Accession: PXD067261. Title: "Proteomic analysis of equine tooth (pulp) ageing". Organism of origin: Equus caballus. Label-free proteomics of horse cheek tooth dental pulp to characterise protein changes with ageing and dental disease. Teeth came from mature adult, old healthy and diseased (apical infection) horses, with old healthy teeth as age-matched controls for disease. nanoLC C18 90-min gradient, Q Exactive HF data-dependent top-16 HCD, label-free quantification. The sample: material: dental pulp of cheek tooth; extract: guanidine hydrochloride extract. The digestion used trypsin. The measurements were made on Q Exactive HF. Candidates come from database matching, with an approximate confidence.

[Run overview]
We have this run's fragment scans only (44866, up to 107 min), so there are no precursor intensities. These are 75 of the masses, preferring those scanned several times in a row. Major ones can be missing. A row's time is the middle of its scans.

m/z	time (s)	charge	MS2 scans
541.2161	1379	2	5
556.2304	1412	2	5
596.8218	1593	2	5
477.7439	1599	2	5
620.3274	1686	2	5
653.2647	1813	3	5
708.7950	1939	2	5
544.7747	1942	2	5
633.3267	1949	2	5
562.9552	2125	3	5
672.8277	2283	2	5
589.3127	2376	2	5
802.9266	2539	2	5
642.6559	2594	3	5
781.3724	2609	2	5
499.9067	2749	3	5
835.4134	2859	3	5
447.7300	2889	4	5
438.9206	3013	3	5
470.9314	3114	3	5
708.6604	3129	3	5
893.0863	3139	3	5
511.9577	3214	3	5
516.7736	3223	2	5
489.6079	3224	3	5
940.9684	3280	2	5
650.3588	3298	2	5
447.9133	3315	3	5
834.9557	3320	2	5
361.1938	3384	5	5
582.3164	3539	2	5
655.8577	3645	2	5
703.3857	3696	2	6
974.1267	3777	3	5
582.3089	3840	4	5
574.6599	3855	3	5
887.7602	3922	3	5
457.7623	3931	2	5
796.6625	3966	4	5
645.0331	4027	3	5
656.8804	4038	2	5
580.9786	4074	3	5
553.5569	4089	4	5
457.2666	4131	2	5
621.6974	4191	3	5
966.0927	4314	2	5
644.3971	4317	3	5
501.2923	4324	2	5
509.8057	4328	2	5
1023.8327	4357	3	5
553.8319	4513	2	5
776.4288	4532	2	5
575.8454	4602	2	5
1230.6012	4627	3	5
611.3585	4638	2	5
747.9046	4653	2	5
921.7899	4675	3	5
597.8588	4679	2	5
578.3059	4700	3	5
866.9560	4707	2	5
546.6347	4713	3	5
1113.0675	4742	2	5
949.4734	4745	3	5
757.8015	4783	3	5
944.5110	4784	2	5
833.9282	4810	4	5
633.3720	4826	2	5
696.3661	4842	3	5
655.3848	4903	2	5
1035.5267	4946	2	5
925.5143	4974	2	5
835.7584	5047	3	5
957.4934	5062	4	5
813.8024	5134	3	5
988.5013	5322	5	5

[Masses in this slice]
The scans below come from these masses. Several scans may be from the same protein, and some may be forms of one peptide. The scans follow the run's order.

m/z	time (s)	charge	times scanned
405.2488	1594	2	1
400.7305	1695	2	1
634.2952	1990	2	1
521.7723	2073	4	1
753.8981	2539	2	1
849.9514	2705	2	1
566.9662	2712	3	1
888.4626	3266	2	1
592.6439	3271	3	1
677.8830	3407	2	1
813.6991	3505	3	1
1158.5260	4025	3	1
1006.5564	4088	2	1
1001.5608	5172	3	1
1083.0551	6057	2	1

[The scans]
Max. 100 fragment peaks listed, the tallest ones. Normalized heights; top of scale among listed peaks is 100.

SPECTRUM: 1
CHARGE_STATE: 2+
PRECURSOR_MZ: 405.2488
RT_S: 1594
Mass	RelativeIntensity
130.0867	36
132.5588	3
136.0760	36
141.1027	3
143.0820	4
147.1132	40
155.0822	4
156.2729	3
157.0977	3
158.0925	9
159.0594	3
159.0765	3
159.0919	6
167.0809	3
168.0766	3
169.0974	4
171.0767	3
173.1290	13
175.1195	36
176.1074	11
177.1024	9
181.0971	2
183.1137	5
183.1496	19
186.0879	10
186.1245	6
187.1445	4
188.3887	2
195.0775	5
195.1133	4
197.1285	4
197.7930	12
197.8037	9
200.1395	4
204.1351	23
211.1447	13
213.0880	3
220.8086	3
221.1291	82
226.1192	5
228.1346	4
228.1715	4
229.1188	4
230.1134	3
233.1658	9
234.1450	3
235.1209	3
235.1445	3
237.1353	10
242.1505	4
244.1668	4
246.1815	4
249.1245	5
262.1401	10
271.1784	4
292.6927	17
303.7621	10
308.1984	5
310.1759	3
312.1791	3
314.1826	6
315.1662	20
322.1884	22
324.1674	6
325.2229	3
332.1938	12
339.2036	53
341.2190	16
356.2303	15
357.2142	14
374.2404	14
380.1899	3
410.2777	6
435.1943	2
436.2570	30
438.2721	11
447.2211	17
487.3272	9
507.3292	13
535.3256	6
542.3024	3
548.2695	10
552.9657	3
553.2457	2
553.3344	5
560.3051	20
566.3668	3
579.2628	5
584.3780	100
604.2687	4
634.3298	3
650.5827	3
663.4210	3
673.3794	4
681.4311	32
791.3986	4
Matched peaks: 147.1132 (y1 +K) | 246.1815 (y2 +V) | 374.2404 (y3 +Q) | 487.3272 (y4 +L) | 244.1668 (y4++) | 584.3780 (y5 +P) | 292.6927 (y5++) | 681.4311 (y6 +P) | 341.2190 (y6++) | 226.1192 (b3 +GAP) | 436.2570 (b5 +PL) | 130.0867 (y1-NH3) | 228.1715 (y2-H2O) | 356.2303 (y3-H2O) | 357.2142 (y3-NH3) | 308.1984 (int(PPL)) | 339.2036 (int(PLQ)) | 438.2721 (int(PLQV)) | 535.3256 (int(PPLQV))
Proposed peptides:
  GAPPLQVK, probability 99%
Source protein: Palladin (PALLD, A0A3Q2HKA8)

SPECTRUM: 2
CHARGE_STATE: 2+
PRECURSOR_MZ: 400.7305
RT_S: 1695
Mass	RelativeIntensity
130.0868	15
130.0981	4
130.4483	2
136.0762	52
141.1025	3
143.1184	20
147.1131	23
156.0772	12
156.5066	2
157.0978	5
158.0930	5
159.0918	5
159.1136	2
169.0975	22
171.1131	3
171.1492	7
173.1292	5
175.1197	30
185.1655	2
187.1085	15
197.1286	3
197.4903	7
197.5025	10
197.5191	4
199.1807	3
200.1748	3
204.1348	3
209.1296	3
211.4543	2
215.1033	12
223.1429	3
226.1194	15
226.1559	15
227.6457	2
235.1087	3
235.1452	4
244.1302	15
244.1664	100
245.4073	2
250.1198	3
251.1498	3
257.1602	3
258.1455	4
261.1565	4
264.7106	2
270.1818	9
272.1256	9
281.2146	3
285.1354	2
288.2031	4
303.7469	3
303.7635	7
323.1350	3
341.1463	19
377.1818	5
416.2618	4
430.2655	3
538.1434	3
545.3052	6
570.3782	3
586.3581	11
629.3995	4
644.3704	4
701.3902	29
Matched peaks: 147.1131 (y1 +K) | 244.1664 (y2 +P) | 430.2655 (y4 +SV) | 586.3581 (y6 +GV) | 701.3902 (y7 +D) | 215.1033 (b2 +VD) | 272.1256 (b3 +G) | 130.0868 (y1-NH3) | 226.1559 (y2-H2O) | 187.1085 (a2) | 244.1302 (a3)
Proposed peptides:
  VDGVSVPK, probability 99%
Source protein: Eukaryotic translation initiation factor 4B (EIF4B, A0A5F5PKQ6)

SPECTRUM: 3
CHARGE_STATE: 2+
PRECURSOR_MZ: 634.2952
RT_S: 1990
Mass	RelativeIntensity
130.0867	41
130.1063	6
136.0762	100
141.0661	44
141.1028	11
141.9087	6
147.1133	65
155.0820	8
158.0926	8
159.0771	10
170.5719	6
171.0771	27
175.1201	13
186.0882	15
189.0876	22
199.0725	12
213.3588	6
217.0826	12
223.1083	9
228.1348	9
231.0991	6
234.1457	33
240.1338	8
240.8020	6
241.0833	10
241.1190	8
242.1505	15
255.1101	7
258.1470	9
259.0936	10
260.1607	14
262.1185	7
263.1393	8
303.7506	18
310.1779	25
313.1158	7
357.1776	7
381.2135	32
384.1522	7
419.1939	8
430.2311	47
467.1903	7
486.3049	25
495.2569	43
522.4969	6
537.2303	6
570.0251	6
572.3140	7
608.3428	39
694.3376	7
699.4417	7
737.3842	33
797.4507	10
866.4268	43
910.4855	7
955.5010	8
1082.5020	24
Matched peaks: 147.1133 (y1 +K) | 234.1457 (y2 +S) | 381.2135 (y3 +F) | 495.2569 (y4 +N) | 608.3428 (y5 +I) | 737.3842 (y6 +E) | 866.4268 (y7 +E) | 1082.5020 (y9 +SE) | 186.0882 (b3 +GGA) | 130.0867 (y1-NH3) | 255.1101 (b4-H2O) | 384.1522 (b5-H2O) | 158.0926 (a3) | 357.1776 (int(EIN))
Proposed peptides:
  GGASEEEINFSK, probability 99%
Source protein: Carboxylic ester hydrolase (LOC100051065, A0A3Q2LAR7)

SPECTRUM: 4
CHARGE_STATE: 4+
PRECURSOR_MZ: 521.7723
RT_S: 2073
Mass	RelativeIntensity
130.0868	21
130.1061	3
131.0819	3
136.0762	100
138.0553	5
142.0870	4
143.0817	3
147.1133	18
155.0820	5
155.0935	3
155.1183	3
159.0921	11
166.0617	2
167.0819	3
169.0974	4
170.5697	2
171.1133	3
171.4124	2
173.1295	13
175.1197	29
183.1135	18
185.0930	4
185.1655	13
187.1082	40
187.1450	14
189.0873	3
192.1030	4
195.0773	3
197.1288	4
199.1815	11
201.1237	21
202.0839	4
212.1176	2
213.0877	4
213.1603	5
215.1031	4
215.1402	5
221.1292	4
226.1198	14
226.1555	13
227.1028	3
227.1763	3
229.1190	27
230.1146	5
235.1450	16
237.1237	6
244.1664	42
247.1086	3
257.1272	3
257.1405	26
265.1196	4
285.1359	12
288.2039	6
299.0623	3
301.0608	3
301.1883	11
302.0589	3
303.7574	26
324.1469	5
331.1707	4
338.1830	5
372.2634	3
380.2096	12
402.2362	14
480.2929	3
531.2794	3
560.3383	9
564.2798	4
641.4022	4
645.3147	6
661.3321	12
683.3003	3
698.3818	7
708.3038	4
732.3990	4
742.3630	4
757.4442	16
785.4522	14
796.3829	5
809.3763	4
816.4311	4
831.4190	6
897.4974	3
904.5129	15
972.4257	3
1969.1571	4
Matched peaks: 147.1133 (y1 +K) | 244.1664 (y2 +P) | 372.2634 (y3 +K) | 560.3383 (y5 +ST) | 785.4522 (y7 +PQ) | 229.1190 (b2 +LD) | 130.0868 (y1-NH3) | 226.1555 (y2-H2O) | 201.1237 (a2) | 136.0762 (immonium Y) | 159.0921 (immonium W)
Proposed peptides:
  LDVYTQWHQQPQSTKPK, probability 85%
Source protein: Palladin (PALLD, A0A3Q2HKA8)

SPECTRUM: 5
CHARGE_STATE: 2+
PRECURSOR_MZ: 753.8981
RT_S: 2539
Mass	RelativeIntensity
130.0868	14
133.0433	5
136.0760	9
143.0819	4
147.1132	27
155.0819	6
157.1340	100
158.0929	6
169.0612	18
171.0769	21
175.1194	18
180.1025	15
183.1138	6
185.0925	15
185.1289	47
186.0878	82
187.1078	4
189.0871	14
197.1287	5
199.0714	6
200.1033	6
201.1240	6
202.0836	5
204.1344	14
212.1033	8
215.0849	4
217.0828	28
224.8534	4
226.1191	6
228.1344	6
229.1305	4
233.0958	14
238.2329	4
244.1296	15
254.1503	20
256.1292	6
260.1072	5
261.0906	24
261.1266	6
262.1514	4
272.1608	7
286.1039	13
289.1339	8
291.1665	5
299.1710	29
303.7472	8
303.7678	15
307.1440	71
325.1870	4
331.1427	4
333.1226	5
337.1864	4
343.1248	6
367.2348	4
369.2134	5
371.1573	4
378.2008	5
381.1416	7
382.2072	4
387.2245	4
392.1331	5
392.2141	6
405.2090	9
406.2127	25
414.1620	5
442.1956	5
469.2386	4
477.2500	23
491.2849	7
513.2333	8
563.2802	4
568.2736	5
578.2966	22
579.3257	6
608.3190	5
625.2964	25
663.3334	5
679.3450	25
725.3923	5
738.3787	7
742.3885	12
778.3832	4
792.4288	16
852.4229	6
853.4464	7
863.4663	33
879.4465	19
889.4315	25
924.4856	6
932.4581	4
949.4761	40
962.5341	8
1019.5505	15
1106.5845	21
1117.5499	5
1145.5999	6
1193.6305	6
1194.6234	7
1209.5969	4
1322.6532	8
Matched peaks: 147.1132 (y1 +K) | 307.1440 (y2 +C(+57.02)) | 406.2127 (y3 +V) | 477.2500 (y4 +A) | 578.2966 (y5 +T) | 679.3450 (y6 +T) | 792.4288 (y7 +L) | 863.4663 (y8 +A) | 962.5341 (y9 +V) | 1019.5505 (y10 +G) | 1106.5845 (y11 +S) | 1322.6532 (y13 +SE) | 185.1289 (b2 +AI) | 272.1608 (b3 +S) | 130.0868 (y1-NH3) | 289.1339 (y2-H2O) | 254.1503 (b3-H2O) | 157.1340 (a2) | 226.1191 (int(SGV-H2O)) | 228.1344 (int(GVA)) | 244.1296 (int(SGV)) | 331.1427 (int(AVC(+57.02))) | 387.2245 (int(ALTT)) | 133.0433 (immonium C(cam))
Proposed peptides:
  AISESGVALTTAVC(+57.02)K, probability 99%
Source protein: Carboxylic ester hydrolase (LOC100051065, A0A3Q2LAR7)

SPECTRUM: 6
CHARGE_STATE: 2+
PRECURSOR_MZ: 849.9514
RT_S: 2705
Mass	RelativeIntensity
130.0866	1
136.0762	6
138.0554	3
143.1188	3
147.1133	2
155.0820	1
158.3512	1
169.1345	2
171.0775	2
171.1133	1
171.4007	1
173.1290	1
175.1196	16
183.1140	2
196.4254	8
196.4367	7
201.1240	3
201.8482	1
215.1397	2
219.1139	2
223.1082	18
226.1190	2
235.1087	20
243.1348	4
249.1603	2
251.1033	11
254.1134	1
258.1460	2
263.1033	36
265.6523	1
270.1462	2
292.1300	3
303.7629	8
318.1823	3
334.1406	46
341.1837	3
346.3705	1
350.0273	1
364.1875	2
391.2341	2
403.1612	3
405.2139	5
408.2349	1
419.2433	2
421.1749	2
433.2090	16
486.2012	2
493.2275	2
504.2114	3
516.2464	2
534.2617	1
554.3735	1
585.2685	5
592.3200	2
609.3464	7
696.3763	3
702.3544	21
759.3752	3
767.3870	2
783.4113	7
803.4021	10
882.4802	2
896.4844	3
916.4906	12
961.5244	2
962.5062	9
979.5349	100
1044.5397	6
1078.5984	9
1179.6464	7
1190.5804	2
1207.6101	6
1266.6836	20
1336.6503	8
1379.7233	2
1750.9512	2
Matched peaks: 175.1196 (y1 +R) | 609.3464 (y5) | 696.3763 (y6 +S) | 783.4113 (y7 +S) | 882.4802 (y8 +V) | 979.5349 (y9 +P) | 1078.5984 (y10 +V) | 1179.6464 (y11 +T) | 1266.6836 (y12 +S) | 263.1033 (b2 +DF) | 334.1406 (b3 +A) | 433.2090 (b4 +V) | 408.2349 (y3-NH3) | 592.3200 (y5-NH3) | 961.5244 (y9-H2O) | 962.5062 (y9-NH3) | 235.1087 (a2) | 405.2139 (a4) | 143.1188 (int(AV-CO)) | 171.1133 (int(AV)) | 173.1290 (int(TV-CO)) | 183.1140 (int(TV-H2O)) | 201.1240 (int(TV)) | 219.1139 (int(FA)) | 258.1460 (int(AVS)) | 318.1823 (int(FAV))
Proposed peptides:
  DFAVSTVPVSSPSHLR, probability 99%
Source protein: DDAH family member 2, ADMA-independent (DDAH2, F6TY61)

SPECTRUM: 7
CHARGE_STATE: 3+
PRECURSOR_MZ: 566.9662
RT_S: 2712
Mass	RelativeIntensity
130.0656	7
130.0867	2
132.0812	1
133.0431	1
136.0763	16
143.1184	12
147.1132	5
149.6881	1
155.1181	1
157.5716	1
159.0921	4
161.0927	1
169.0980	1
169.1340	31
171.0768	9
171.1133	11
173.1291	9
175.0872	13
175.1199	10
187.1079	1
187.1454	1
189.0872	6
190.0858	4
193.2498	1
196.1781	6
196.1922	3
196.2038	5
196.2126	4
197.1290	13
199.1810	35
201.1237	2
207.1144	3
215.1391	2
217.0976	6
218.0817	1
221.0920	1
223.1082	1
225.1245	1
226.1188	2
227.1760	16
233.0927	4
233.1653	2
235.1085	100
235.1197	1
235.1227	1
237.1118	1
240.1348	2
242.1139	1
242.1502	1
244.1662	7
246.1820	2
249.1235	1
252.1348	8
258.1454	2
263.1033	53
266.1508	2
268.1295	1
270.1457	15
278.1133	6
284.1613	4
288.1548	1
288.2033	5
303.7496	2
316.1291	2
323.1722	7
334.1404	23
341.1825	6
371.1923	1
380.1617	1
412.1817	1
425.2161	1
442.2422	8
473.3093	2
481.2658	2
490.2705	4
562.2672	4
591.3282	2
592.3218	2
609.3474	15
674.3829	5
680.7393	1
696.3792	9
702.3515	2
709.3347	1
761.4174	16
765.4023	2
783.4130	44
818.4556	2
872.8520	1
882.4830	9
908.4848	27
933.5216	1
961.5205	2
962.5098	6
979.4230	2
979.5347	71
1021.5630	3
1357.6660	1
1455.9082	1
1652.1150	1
Same neutral mass as scan 6, in a different charge state and at about the same time. Recurring here: scan 6's b2, b3, y1, y5, y6, y7, y8 and y9.
Matched peaks: 175.1199 (y1 +R) | 288.2033 (y2 +L) | 609.3474 (y5 +PSH) | 696.3792 (y6 +S) | 783.4130 (y7 +S) | 882.4830 (y8 +V) | 979.5347 (y9 +P) | 490.2705 (y9++) | 263.1033 (b2 +DF) | 334.1404 (b3 +A) | 592.3218 (y5-NH3) | 765.4023 (y7-H2O) | 961.5205 (y9-H2O) | 962.5098 (y9-NH3) | 481.2658 (y9-H2O++) | 316.1291 (b3-H2O) | 702.3515 (b7-H2O) | 235.1085 (a2) | 143.1184 (int(AV-CO)) | 161.0927 (int(ST-CO)) | 169.0980 (int(VS-H2O)) | 169.1340 (int(VP-CO)) | 171.0768 (int(ST-H2O)) | 171.1133 (int(AV)) | 173.1291 (int(TV-CO)) | 187.1079 (int(VS)) | 189.0872 (int(ST)) | 197.1290 (int(VP)) | 201.1237 (int(TV)) | 240.1348 (int(AVS-H2O)) | 258.1454 (int(AVS)) | 266.1508 (int(PVS-H2O)) | 270.1457 (int(VST-H2O)) | 284.1613 (int(PVS)) | 288.1548 (int(VST)) | 371.1923 (int(PVSS))
Proposed peptides:
  DFAVSTVPVSSPSHLR, probability 99%
Source protein: DDAH family member 2, ADMA-independent (DDAH2, F6TY61)
Probable co-eluting peptide: ILFSSNGGIVK/2 at m/z 567.83, with 147.1132 (y1) | 227.1760 (b2) | 246.1820 (y2) | 473.3093 (y5) | 674.3829 (y7) | 761.4174 (y8) | 908.4848 (y9) | 1021.5630 (y10)

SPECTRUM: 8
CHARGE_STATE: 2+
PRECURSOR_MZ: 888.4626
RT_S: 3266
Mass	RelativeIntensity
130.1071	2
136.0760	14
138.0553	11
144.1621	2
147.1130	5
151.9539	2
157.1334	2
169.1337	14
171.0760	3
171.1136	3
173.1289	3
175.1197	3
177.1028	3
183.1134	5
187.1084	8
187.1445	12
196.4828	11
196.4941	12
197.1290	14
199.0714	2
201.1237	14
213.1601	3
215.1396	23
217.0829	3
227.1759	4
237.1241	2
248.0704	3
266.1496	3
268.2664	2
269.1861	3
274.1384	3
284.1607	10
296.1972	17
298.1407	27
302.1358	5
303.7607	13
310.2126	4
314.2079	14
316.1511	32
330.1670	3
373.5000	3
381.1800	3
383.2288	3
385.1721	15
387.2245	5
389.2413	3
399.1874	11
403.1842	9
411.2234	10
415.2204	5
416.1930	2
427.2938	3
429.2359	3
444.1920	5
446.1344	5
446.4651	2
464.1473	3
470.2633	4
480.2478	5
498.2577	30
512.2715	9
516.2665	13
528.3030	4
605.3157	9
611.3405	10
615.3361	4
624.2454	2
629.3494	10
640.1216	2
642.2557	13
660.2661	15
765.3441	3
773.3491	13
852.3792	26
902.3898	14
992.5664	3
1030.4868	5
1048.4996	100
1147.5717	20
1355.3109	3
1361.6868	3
Matched peaks: 147.1130 (y1 +K) | 389.2413 (y3 +LE) | 605.3157 (y5 +SE) | 765.3441 (y6 +C(+57.02)) | 852.3792 (y7 +S) | 1048.4996 (y9 +PV) | 1147.5717 (y10 +V) | 201.1237 (b2 +LS) | 316.1511 (b3 +D) | 415.2204 (b4 +V) | 516.2665 (b5 +T) | 629.3494 (b6 +L) | 1030.4868 (y9-H2O) | 183.1134 (b2-H2O) | 298.1407 (b3-H2O) | 498.2577 (b5-H2O) | 611.3405 (b6-H2O) | 173.1289 (a2) | 387.2245 (a4) | 169.1337 (int(VP-CO)) | 187.1084 (int(VS)) | 187.1445 (int(TL-CO)) | 197.1290 (int(VP)) | 199.0714 (int(SE-H2O)) | 213.1601 (int(LV)) | 215.1396 (int(TL)) | 217.0829 (int(SE)) | 248.0704 (int(SC(+57.02))) | 266.1496 (int(PVS-H2O)) | 284.1607 (int(PVS)) | 296.1972 (int(VPV)) | 302.1358 (int(SDV)) | 310.2126 (int(LVP)) | 314.2079 (int(VTL)) | 330.1670 (int(SEL)) | 383.2288 (int(VPVS)) | 403.1842 (int(SDVT)) | 429.2359 (int(DVTL)) | 444.1920 (int(PVSC(+57.02))) | 464.1473 (int(SC(+57.02)SE)) | 660.2661 (int(PVSC(+57.02)SE))
Proposed peptides:
  LSDVTLVPVSC(+57.02)SELEK, probability 99%
Source protein: DDAH family member 2, ADMA-independent (DDAH2, F6TY61)

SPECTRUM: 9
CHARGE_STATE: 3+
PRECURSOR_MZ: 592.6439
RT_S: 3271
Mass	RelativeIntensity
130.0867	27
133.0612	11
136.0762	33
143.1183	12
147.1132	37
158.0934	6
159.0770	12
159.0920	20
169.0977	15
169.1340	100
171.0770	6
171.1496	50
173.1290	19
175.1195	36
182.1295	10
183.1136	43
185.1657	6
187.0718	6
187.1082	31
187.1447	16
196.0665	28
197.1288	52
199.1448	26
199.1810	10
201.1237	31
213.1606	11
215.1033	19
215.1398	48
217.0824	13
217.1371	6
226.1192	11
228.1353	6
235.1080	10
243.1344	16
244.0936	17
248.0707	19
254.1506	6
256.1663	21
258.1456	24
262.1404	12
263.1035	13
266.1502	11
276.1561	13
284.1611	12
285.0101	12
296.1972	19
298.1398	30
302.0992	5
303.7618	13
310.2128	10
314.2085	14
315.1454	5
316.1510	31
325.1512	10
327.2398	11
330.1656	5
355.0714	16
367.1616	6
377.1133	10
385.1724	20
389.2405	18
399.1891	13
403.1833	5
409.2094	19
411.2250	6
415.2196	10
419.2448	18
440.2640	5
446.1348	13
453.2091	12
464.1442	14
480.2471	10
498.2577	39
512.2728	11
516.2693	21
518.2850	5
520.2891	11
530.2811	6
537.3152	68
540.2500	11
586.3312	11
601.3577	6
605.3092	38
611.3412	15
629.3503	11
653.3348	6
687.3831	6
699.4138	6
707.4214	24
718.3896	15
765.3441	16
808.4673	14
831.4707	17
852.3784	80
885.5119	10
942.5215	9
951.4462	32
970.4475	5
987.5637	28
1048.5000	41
The same neutral mass as scan 8, in a different charge state and at about the same time. Recurring here: that scan's b5, b6, y1, y3, y5, y6, y7 and y9.
Matched peaks: 147.1132 (y1 +K) | 276.1561 (y2 +E) | 389.2405 (y3 +L) | 518.2850 (y4 +E) | 605.3092 (y5 +S) | 765.3441 (y6 +C(+57.02)) | 852.3784 (y7 +S) | 951.4462 (y8 +V) | 1048.5000 (y9 +P) | 201.1237 (b2 +LS) | 316.1510 (b3 +D) | 415.2196 (b4 +V) | 516.2693 (b5 +T) | 629.3503 (b6 +L) | 130.0867 (y1-NH3) | 258.1456 (y2-H2O) | 183.1136 (b2-H2O) | 298.1398 (b3-H2O) | 498.2577 (b5-H2O) | 611.3412 (b6-H2O) | 173.1290 (a2) | 601.3577 (a6) | 266.1502 (int(PVS-H2O)) | 284.1611 (int(PVS)) | 296.1972 (int(VPV)) | 310.2128 (int(LVP)) | 314.2085 (int(VTL)) | 330.1656 (int(SEL)) | 377.1133 (int(C(+57.02)SE)) | 403.1833 (int(SDVT)) | 464.1442 (int(SC(+57.02)SE))
Proposed peptides:
  LSDVTLVPVSC(+57.02)SELEK, probability 99%
Source protein: DDAH family member 2, ADMA-independent (DDAH2, F6TY61)

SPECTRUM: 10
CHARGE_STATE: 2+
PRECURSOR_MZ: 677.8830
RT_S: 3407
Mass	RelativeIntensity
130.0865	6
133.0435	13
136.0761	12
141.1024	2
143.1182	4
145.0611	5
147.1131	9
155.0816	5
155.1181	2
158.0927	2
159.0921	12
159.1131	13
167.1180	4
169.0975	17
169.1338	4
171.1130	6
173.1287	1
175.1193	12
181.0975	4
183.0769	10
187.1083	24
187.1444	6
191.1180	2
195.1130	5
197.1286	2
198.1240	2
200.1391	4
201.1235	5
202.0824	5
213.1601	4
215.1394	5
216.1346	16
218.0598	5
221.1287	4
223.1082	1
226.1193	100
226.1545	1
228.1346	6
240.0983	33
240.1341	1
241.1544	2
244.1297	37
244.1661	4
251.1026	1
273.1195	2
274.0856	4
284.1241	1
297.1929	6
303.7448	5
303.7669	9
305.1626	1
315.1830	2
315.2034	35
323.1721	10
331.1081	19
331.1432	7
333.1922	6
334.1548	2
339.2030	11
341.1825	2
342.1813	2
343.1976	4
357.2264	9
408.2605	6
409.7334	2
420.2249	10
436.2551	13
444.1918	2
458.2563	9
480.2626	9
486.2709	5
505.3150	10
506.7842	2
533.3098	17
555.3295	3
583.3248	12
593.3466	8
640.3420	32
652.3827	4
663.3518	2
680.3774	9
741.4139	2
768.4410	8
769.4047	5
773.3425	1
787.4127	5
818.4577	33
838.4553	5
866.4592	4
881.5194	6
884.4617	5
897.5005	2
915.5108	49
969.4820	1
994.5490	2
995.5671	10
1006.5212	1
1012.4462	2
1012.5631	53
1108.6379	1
Matched peaks: 147.1131 (y1 +K) | 333.1922 (y2 +W) | 480.2626 (y3 +F) | 593.3466 (y4 +I) | 818.4577 (y6 +PQ) | 409.7334 (y6++) | 915.5108 (y7 +P) | 458.2563 (y7++) | 1012.5631 (y8 +P) | 506.7842 (y8++) | 187.1083 (b2 +VS) | 244.1297 (b3 +G) | 343.1976 (b4 +V) | 130.0865 (y1-NH3) | 315.1830 (y2-H2O) | 169.0975 (b2-H2O) | 226.1193 (b3-H2O) | 159.1131 (a2) | 216.1346 (a3) | 315.2034 (a4) | 145.0611 (int(SG)) | 167.1180 (int(PP-CO)) | 169.1338 (int(VP-CO)) | 195.1130 (int(PP)) | 197.1286 (int(VP)) | 323.1721 (int(PPQ)) | 334.1548 (int(FW)) | 339.2030 (int(PQI)) | 341.1825 (int(SGVP)) | 420.2249 (int(PPPQ)) | 436.2551 (int(PPQI)) | 486.2709 (int(PQIF)) | 533.3098 (int(PPPQI)) | 583.3248 (int(PPQIF)) | 680.3774 (int(PPPQIF)) | 769.4047 (int(PPQIFW)) | 159.0921 (immonium W)
Proposed peptides:
  VSGVPPPQIFWK, probability 99%
Source protein: Palladin (PALLD, A0A3Q2HKA8)

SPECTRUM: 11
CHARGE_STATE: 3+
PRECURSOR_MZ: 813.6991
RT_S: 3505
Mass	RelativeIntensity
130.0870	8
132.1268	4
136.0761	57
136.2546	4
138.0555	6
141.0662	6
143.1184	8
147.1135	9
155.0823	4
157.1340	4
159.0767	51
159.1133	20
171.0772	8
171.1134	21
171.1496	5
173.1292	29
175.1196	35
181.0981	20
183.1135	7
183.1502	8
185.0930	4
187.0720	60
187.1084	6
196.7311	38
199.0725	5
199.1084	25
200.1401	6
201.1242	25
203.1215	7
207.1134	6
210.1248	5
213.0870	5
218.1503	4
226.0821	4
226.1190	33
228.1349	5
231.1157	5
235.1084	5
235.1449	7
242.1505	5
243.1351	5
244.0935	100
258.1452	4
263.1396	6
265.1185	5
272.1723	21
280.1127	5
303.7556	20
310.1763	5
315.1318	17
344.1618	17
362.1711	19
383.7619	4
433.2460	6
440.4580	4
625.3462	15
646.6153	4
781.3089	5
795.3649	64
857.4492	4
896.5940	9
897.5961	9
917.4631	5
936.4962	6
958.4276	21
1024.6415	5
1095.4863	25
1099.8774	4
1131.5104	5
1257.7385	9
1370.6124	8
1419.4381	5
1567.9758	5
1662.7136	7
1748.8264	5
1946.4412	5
Matched peaks: 175.1196 (y1 +R) | 795.3649 (y7) | 958.4276 (y8 +Y) | 1095.4863 (y9 +H) | 1370.6124 (y11 +FQ) | 1662.7136 (y13 +YE) | 187.0720 (b2 +DA) | 244.0935 (b3 +G) | 315.1318 (b4 +A) | 226.0821 (b3-H2O) | 159.0767 (a2) | 171.1134 (int(PT-CO)) | 181.0981 (int(PT-H2O)) | 185.0930 (int(PS)) | 199.1084 (int(PT)) | 207.1134 (int(SF-CO)) | 226.1190 (int(GAP)) | 235.1084 (int(SF)) | 235.1449 (int(YV-CO)) | 263.1396 (int(YV)) | 265.1185 (int(TY)) | 344.1618 (int(PTY-H2O)) | 362.1711 (int(PTY)) | 136.0761 (immonium Y)
Proposed peptides:
  DAGAPTYVYEFQHYPSFSSDR selected as M+2, probability 90%
Source protein: Carboxylic ester hydrolase (LOC100051065, A0A3Q2LAR7)

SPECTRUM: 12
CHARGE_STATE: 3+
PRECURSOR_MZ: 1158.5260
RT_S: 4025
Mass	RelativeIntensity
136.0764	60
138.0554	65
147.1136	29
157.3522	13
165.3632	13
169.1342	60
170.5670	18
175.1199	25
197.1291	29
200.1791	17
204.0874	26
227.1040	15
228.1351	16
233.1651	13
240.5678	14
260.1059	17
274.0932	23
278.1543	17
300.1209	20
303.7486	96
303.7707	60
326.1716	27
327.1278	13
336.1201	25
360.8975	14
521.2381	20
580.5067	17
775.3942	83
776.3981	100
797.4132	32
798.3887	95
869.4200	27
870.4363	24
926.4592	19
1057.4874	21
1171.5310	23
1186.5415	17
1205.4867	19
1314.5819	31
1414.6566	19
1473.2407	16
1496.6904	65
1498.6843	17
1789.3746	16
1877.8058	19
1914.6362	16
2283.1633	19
Matched peaks: 147.1136 (y1 +K) | 278.1543 (y2 +M) | 798.3887 (y6) | 869.4200 (y7 +A) | 1057.4874 (y9 +GM) | 1171.5310 (y10 +N) | 1496.6904 (y13 +PVE) | 797.4132 (b7) | 926.4592 (b8 +E) | 1314.5819 (b12) | 1877.8058 (b17) | 260.1059 (int(GMA)) | 326.1716 (int(PVE)) | 336.1201 (int(YGD)) | 521.2381 (int(PFFE)) | 136.0764 (immonium Y)
Proposed peptides:
  LERSPVDESGDEVQ(+0.98)YGDVPVENGMAPFFEMK selected as M+1, probability 85%
Source protein: Palladin (PALLD, A0A3Q2HKA8)

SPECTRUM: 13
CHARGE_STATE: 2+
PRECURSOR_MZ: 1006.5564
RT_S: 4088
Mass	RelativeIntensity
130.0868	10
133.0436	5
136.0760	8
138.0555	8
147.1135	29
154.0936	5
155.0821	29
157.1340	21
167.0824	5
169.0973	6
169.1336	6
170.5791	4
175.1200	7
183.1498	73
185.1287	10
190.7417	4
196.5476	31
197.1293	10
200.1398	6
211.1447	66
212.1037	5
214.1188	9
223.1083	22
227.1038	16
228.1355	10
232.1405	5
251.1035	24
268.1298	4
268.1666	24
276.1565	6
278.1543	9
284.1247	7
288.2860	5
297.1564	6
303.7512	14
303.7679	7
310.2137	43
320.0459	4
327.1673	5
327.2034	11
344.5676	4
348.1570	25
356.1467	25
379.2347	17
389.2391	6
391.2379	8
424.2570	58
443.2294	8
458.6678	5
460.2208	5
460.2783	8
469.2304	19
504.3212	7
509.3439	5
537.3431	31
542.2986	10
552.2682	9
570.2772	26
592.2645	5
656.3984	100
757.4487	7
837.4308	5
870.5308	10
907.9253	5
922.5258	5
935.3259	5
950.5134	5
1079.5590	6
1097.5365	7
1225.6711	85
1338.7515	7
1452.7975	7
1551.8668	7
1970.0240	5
Matched peaks: 147.1135 (y1 +K) | 276.1565 (y2 +E) | 389.2391 (y3 +I) | 460.2783 (y4 +A) | 656.3984 (y6 +PV) | 757.4487 (y7 +T) | 870.5308 (y8 +L) | 1225.6711 (y11 +PEE) | 1338.7515 (y12 +I) | 1452.7975 (y13 +N) | 1551.8668 (y14 +V) | 251.1035 (b2 +SY) | 348.1570 (b3 +P) | 130.0868 (y1-NH3) | 443.2294 (b4-H2O) | 542.2986 (b5-H2O) | 223.1083 (a2) | 268.1666 (int(PVA)) | 310.2137 (int(PIV)) | 327.2034 (int(IVN)) | 356.1467 (int(PEE)) | 424.2570 (int(PIVN)) | 469.2304 (int(IPEE)) | 537.3431 (int(PIVNI)) | 570.2772 (int(PEELT)) | 136.0760 (immonium Y)
Proposed peptides:
  SYPIVNIPEELTPVAIEK, probability 99%
Source protein: Carboxylic ester hydrolase (LOC100051065, A0A3Q2LAR7)

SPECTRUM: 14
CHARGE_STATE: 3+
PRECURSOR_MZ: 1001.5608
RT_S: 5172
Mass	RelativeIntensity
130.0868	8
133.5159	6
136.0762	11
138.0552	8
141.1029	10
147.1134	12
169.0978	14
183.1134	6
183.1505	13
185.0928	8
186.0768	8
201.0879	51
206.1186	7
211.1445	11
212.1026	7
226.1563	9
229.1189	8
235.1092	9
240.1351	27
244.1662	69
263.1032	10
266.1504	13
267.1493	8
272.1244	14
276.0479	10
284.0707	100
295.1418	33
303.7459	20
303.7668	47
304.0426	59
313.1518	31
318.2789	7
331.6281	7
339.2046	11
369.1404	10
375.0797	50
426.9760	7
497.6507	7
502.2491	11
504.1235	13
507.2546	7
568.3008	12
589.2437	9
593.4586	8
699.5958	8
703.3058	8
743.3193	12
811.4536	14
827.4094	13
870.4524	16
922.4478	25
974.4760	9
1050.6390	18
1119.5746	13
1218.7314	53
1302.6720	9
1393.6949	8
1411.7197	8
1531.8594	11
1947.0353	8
Matched peaks: 147.1134 (y1 +K) | 244.1662 (y2 +P) | 1050.6390 (y11) | 1218.7314 (y13 +PA) | 827.4094 (b9) | 974.4760 (b10 +F) | 130.0868 (y1-NH3) | 226.1563 (y2-H2O)
Proposed peptides:
  FGPGQTPAAFLSALLPSQPAPAAVNALGLPK selected as M+1, probability 55%
Source protein: Palladin (PALLD, A0A3Q2HKA8), if the peptide is right

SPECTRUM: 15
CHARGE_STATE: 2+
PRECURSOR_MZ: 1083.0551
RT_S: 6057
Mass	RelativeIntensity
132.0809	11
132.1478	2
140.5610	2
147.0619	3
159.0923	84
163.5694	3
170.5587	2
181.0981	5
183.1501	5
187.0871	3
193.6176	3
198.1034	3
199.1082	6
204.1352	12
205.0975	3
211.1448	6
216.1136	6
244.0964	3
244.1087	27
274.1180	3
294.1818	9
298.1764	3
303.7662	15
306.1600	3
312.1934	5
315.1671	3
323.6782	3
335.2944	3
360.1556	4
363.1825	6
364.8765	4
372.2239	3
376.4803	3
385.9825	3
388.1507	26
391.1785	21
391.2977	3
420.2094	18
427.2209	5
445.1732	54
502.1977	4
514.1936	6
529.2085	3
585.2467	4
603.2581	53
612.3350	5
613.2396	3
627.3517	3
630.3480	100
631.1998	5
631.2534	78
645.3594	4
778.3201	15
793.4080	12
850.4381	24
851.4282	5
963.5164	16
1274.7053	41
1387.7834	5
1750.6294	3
Matched peaks: 204.1352 (y2 +GK) | 420.2094 (y4 +SE) | 630.3480 (y6 +PL) | 793.4080 (y7 +Y) | 850.4381 (y8 +G) | 963.5164 (y9 +L) | 1274.7053 (y12 +PTI) | 1387.7834 (y13 +L) | 388.1507 (b3 +(-17.03)-QEF) | 445.1732 (b4 +G) | 631.2534 (b5 +W) | 778.3201 (b6 +F) | 315.1671 (y3-H2O) | 612.3350 (y6-H2O) | 613.2396 (b5-H2O) | 360.1556 (a3) | 603.2581 (a5) | 181.0981 (int(PT-H2O)) | 183.1501 (int(LP-CO)) | 199.1082 (int(PT)) | 205.0975 (int(FG)) | 211.1448 (int(LP)) | 216.1136 (int(GW-CO)) | 244.1087 (int(GW)) | 294.1818 (int(LPT-H2O)) | 298.1764 (int(PLS)) | 312.1934 (int(LPT)) | 391.1785 (int(FGW)) | 427.2209 (int(PLSE)) | 645.3594 (int(PTILGY)) | 159.0923 (immonium W)
Proposed peptides:
  (-17.03)-QEFGWFLPTILGYPLSEGK, probability 99%
Source protein: Carboxylic ester hydrolase (LOC100051065, A0A3Q2LAR7)

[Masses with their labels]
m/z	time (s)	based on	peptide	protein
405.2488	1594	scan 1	GAPPLQVK	PALLD
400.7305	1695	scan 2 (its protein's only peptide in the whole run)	VDGVSVPK	EIF4B (rests on one peptide)
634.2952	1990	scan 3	GGASEEEINFSK	Carboxylic ester hydrolase (A0A3Q2LAR7)
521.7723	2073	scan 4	LDVYTQWHQQPQSTKPK	PALLD
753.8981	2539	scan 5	AISESGVALTTAVC(+57.02)K	Carboxylic ester hydrolase (A0A3Q2LAR7)
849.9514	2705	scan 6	DFAVSTVPVSSPSHLR	DDAH2
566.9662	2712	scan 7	DFAVSTVPVSSPSHLR	DDAH2
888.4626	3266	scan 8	LSDVTLVPVSC(+57.02)SELEK	DDAH2
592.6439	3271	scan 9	LSDVTLVPVSC(+57.02)SELEK	DDAH2
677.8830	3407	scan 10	VSGVPPPQIFWK	PALLD
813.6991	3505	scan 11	DAGAPTYVYEFQHYPSFSSDR selected as M+2	Carboxylic ester hydrolase (A0A3Q2LAR7)
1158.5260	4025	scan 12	LERSPVDESGDEVQ(+0.98)YGDVPVENGMAPFFEMK selected as M+1	PALLD
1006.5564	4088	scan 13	SYPIVNIPEELTPVAIEK	Carboxylic ester hydrolase (A0A3Q2LAR7)
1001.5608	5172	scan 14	FGPGQTPAAFLSALLPSQPAPAAVNALGLPK selected as M+1 (uncertain)	PALLD, if the peptide is right
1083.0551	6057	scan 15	(-17.03)-QEFGWFLPTILGYPLSEGK	Carboxylic ester hydrolase (A0A3Q2LAR7)

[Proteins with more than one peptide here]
- Scans 1, 4, 10 and 12: 4 peptides of Palladin (PALLD, A0A3Q2HKA8). These scans cover residues 527-534, 1042-1072, 1323-1334 and 1389-1405 of its 1449 residues. Scan 14 may belong here too.
- Scans 3, 5, 11, 13 and 15: 5 peptides of Carboxylic ester hydrolase (LOC100051065, A0A3Q2LAR7). These scans cover residues 243-257, 352-370, 383-400, 437-457 and 481-492 of its 565 residues.
- Scans 6, 7, 8 and 9: 2 peptides of DDAH family member 2, ADMA-independent (DDAH2, F6TY61). These scans cover residues 158-173 and 252-267 of its 285 residues.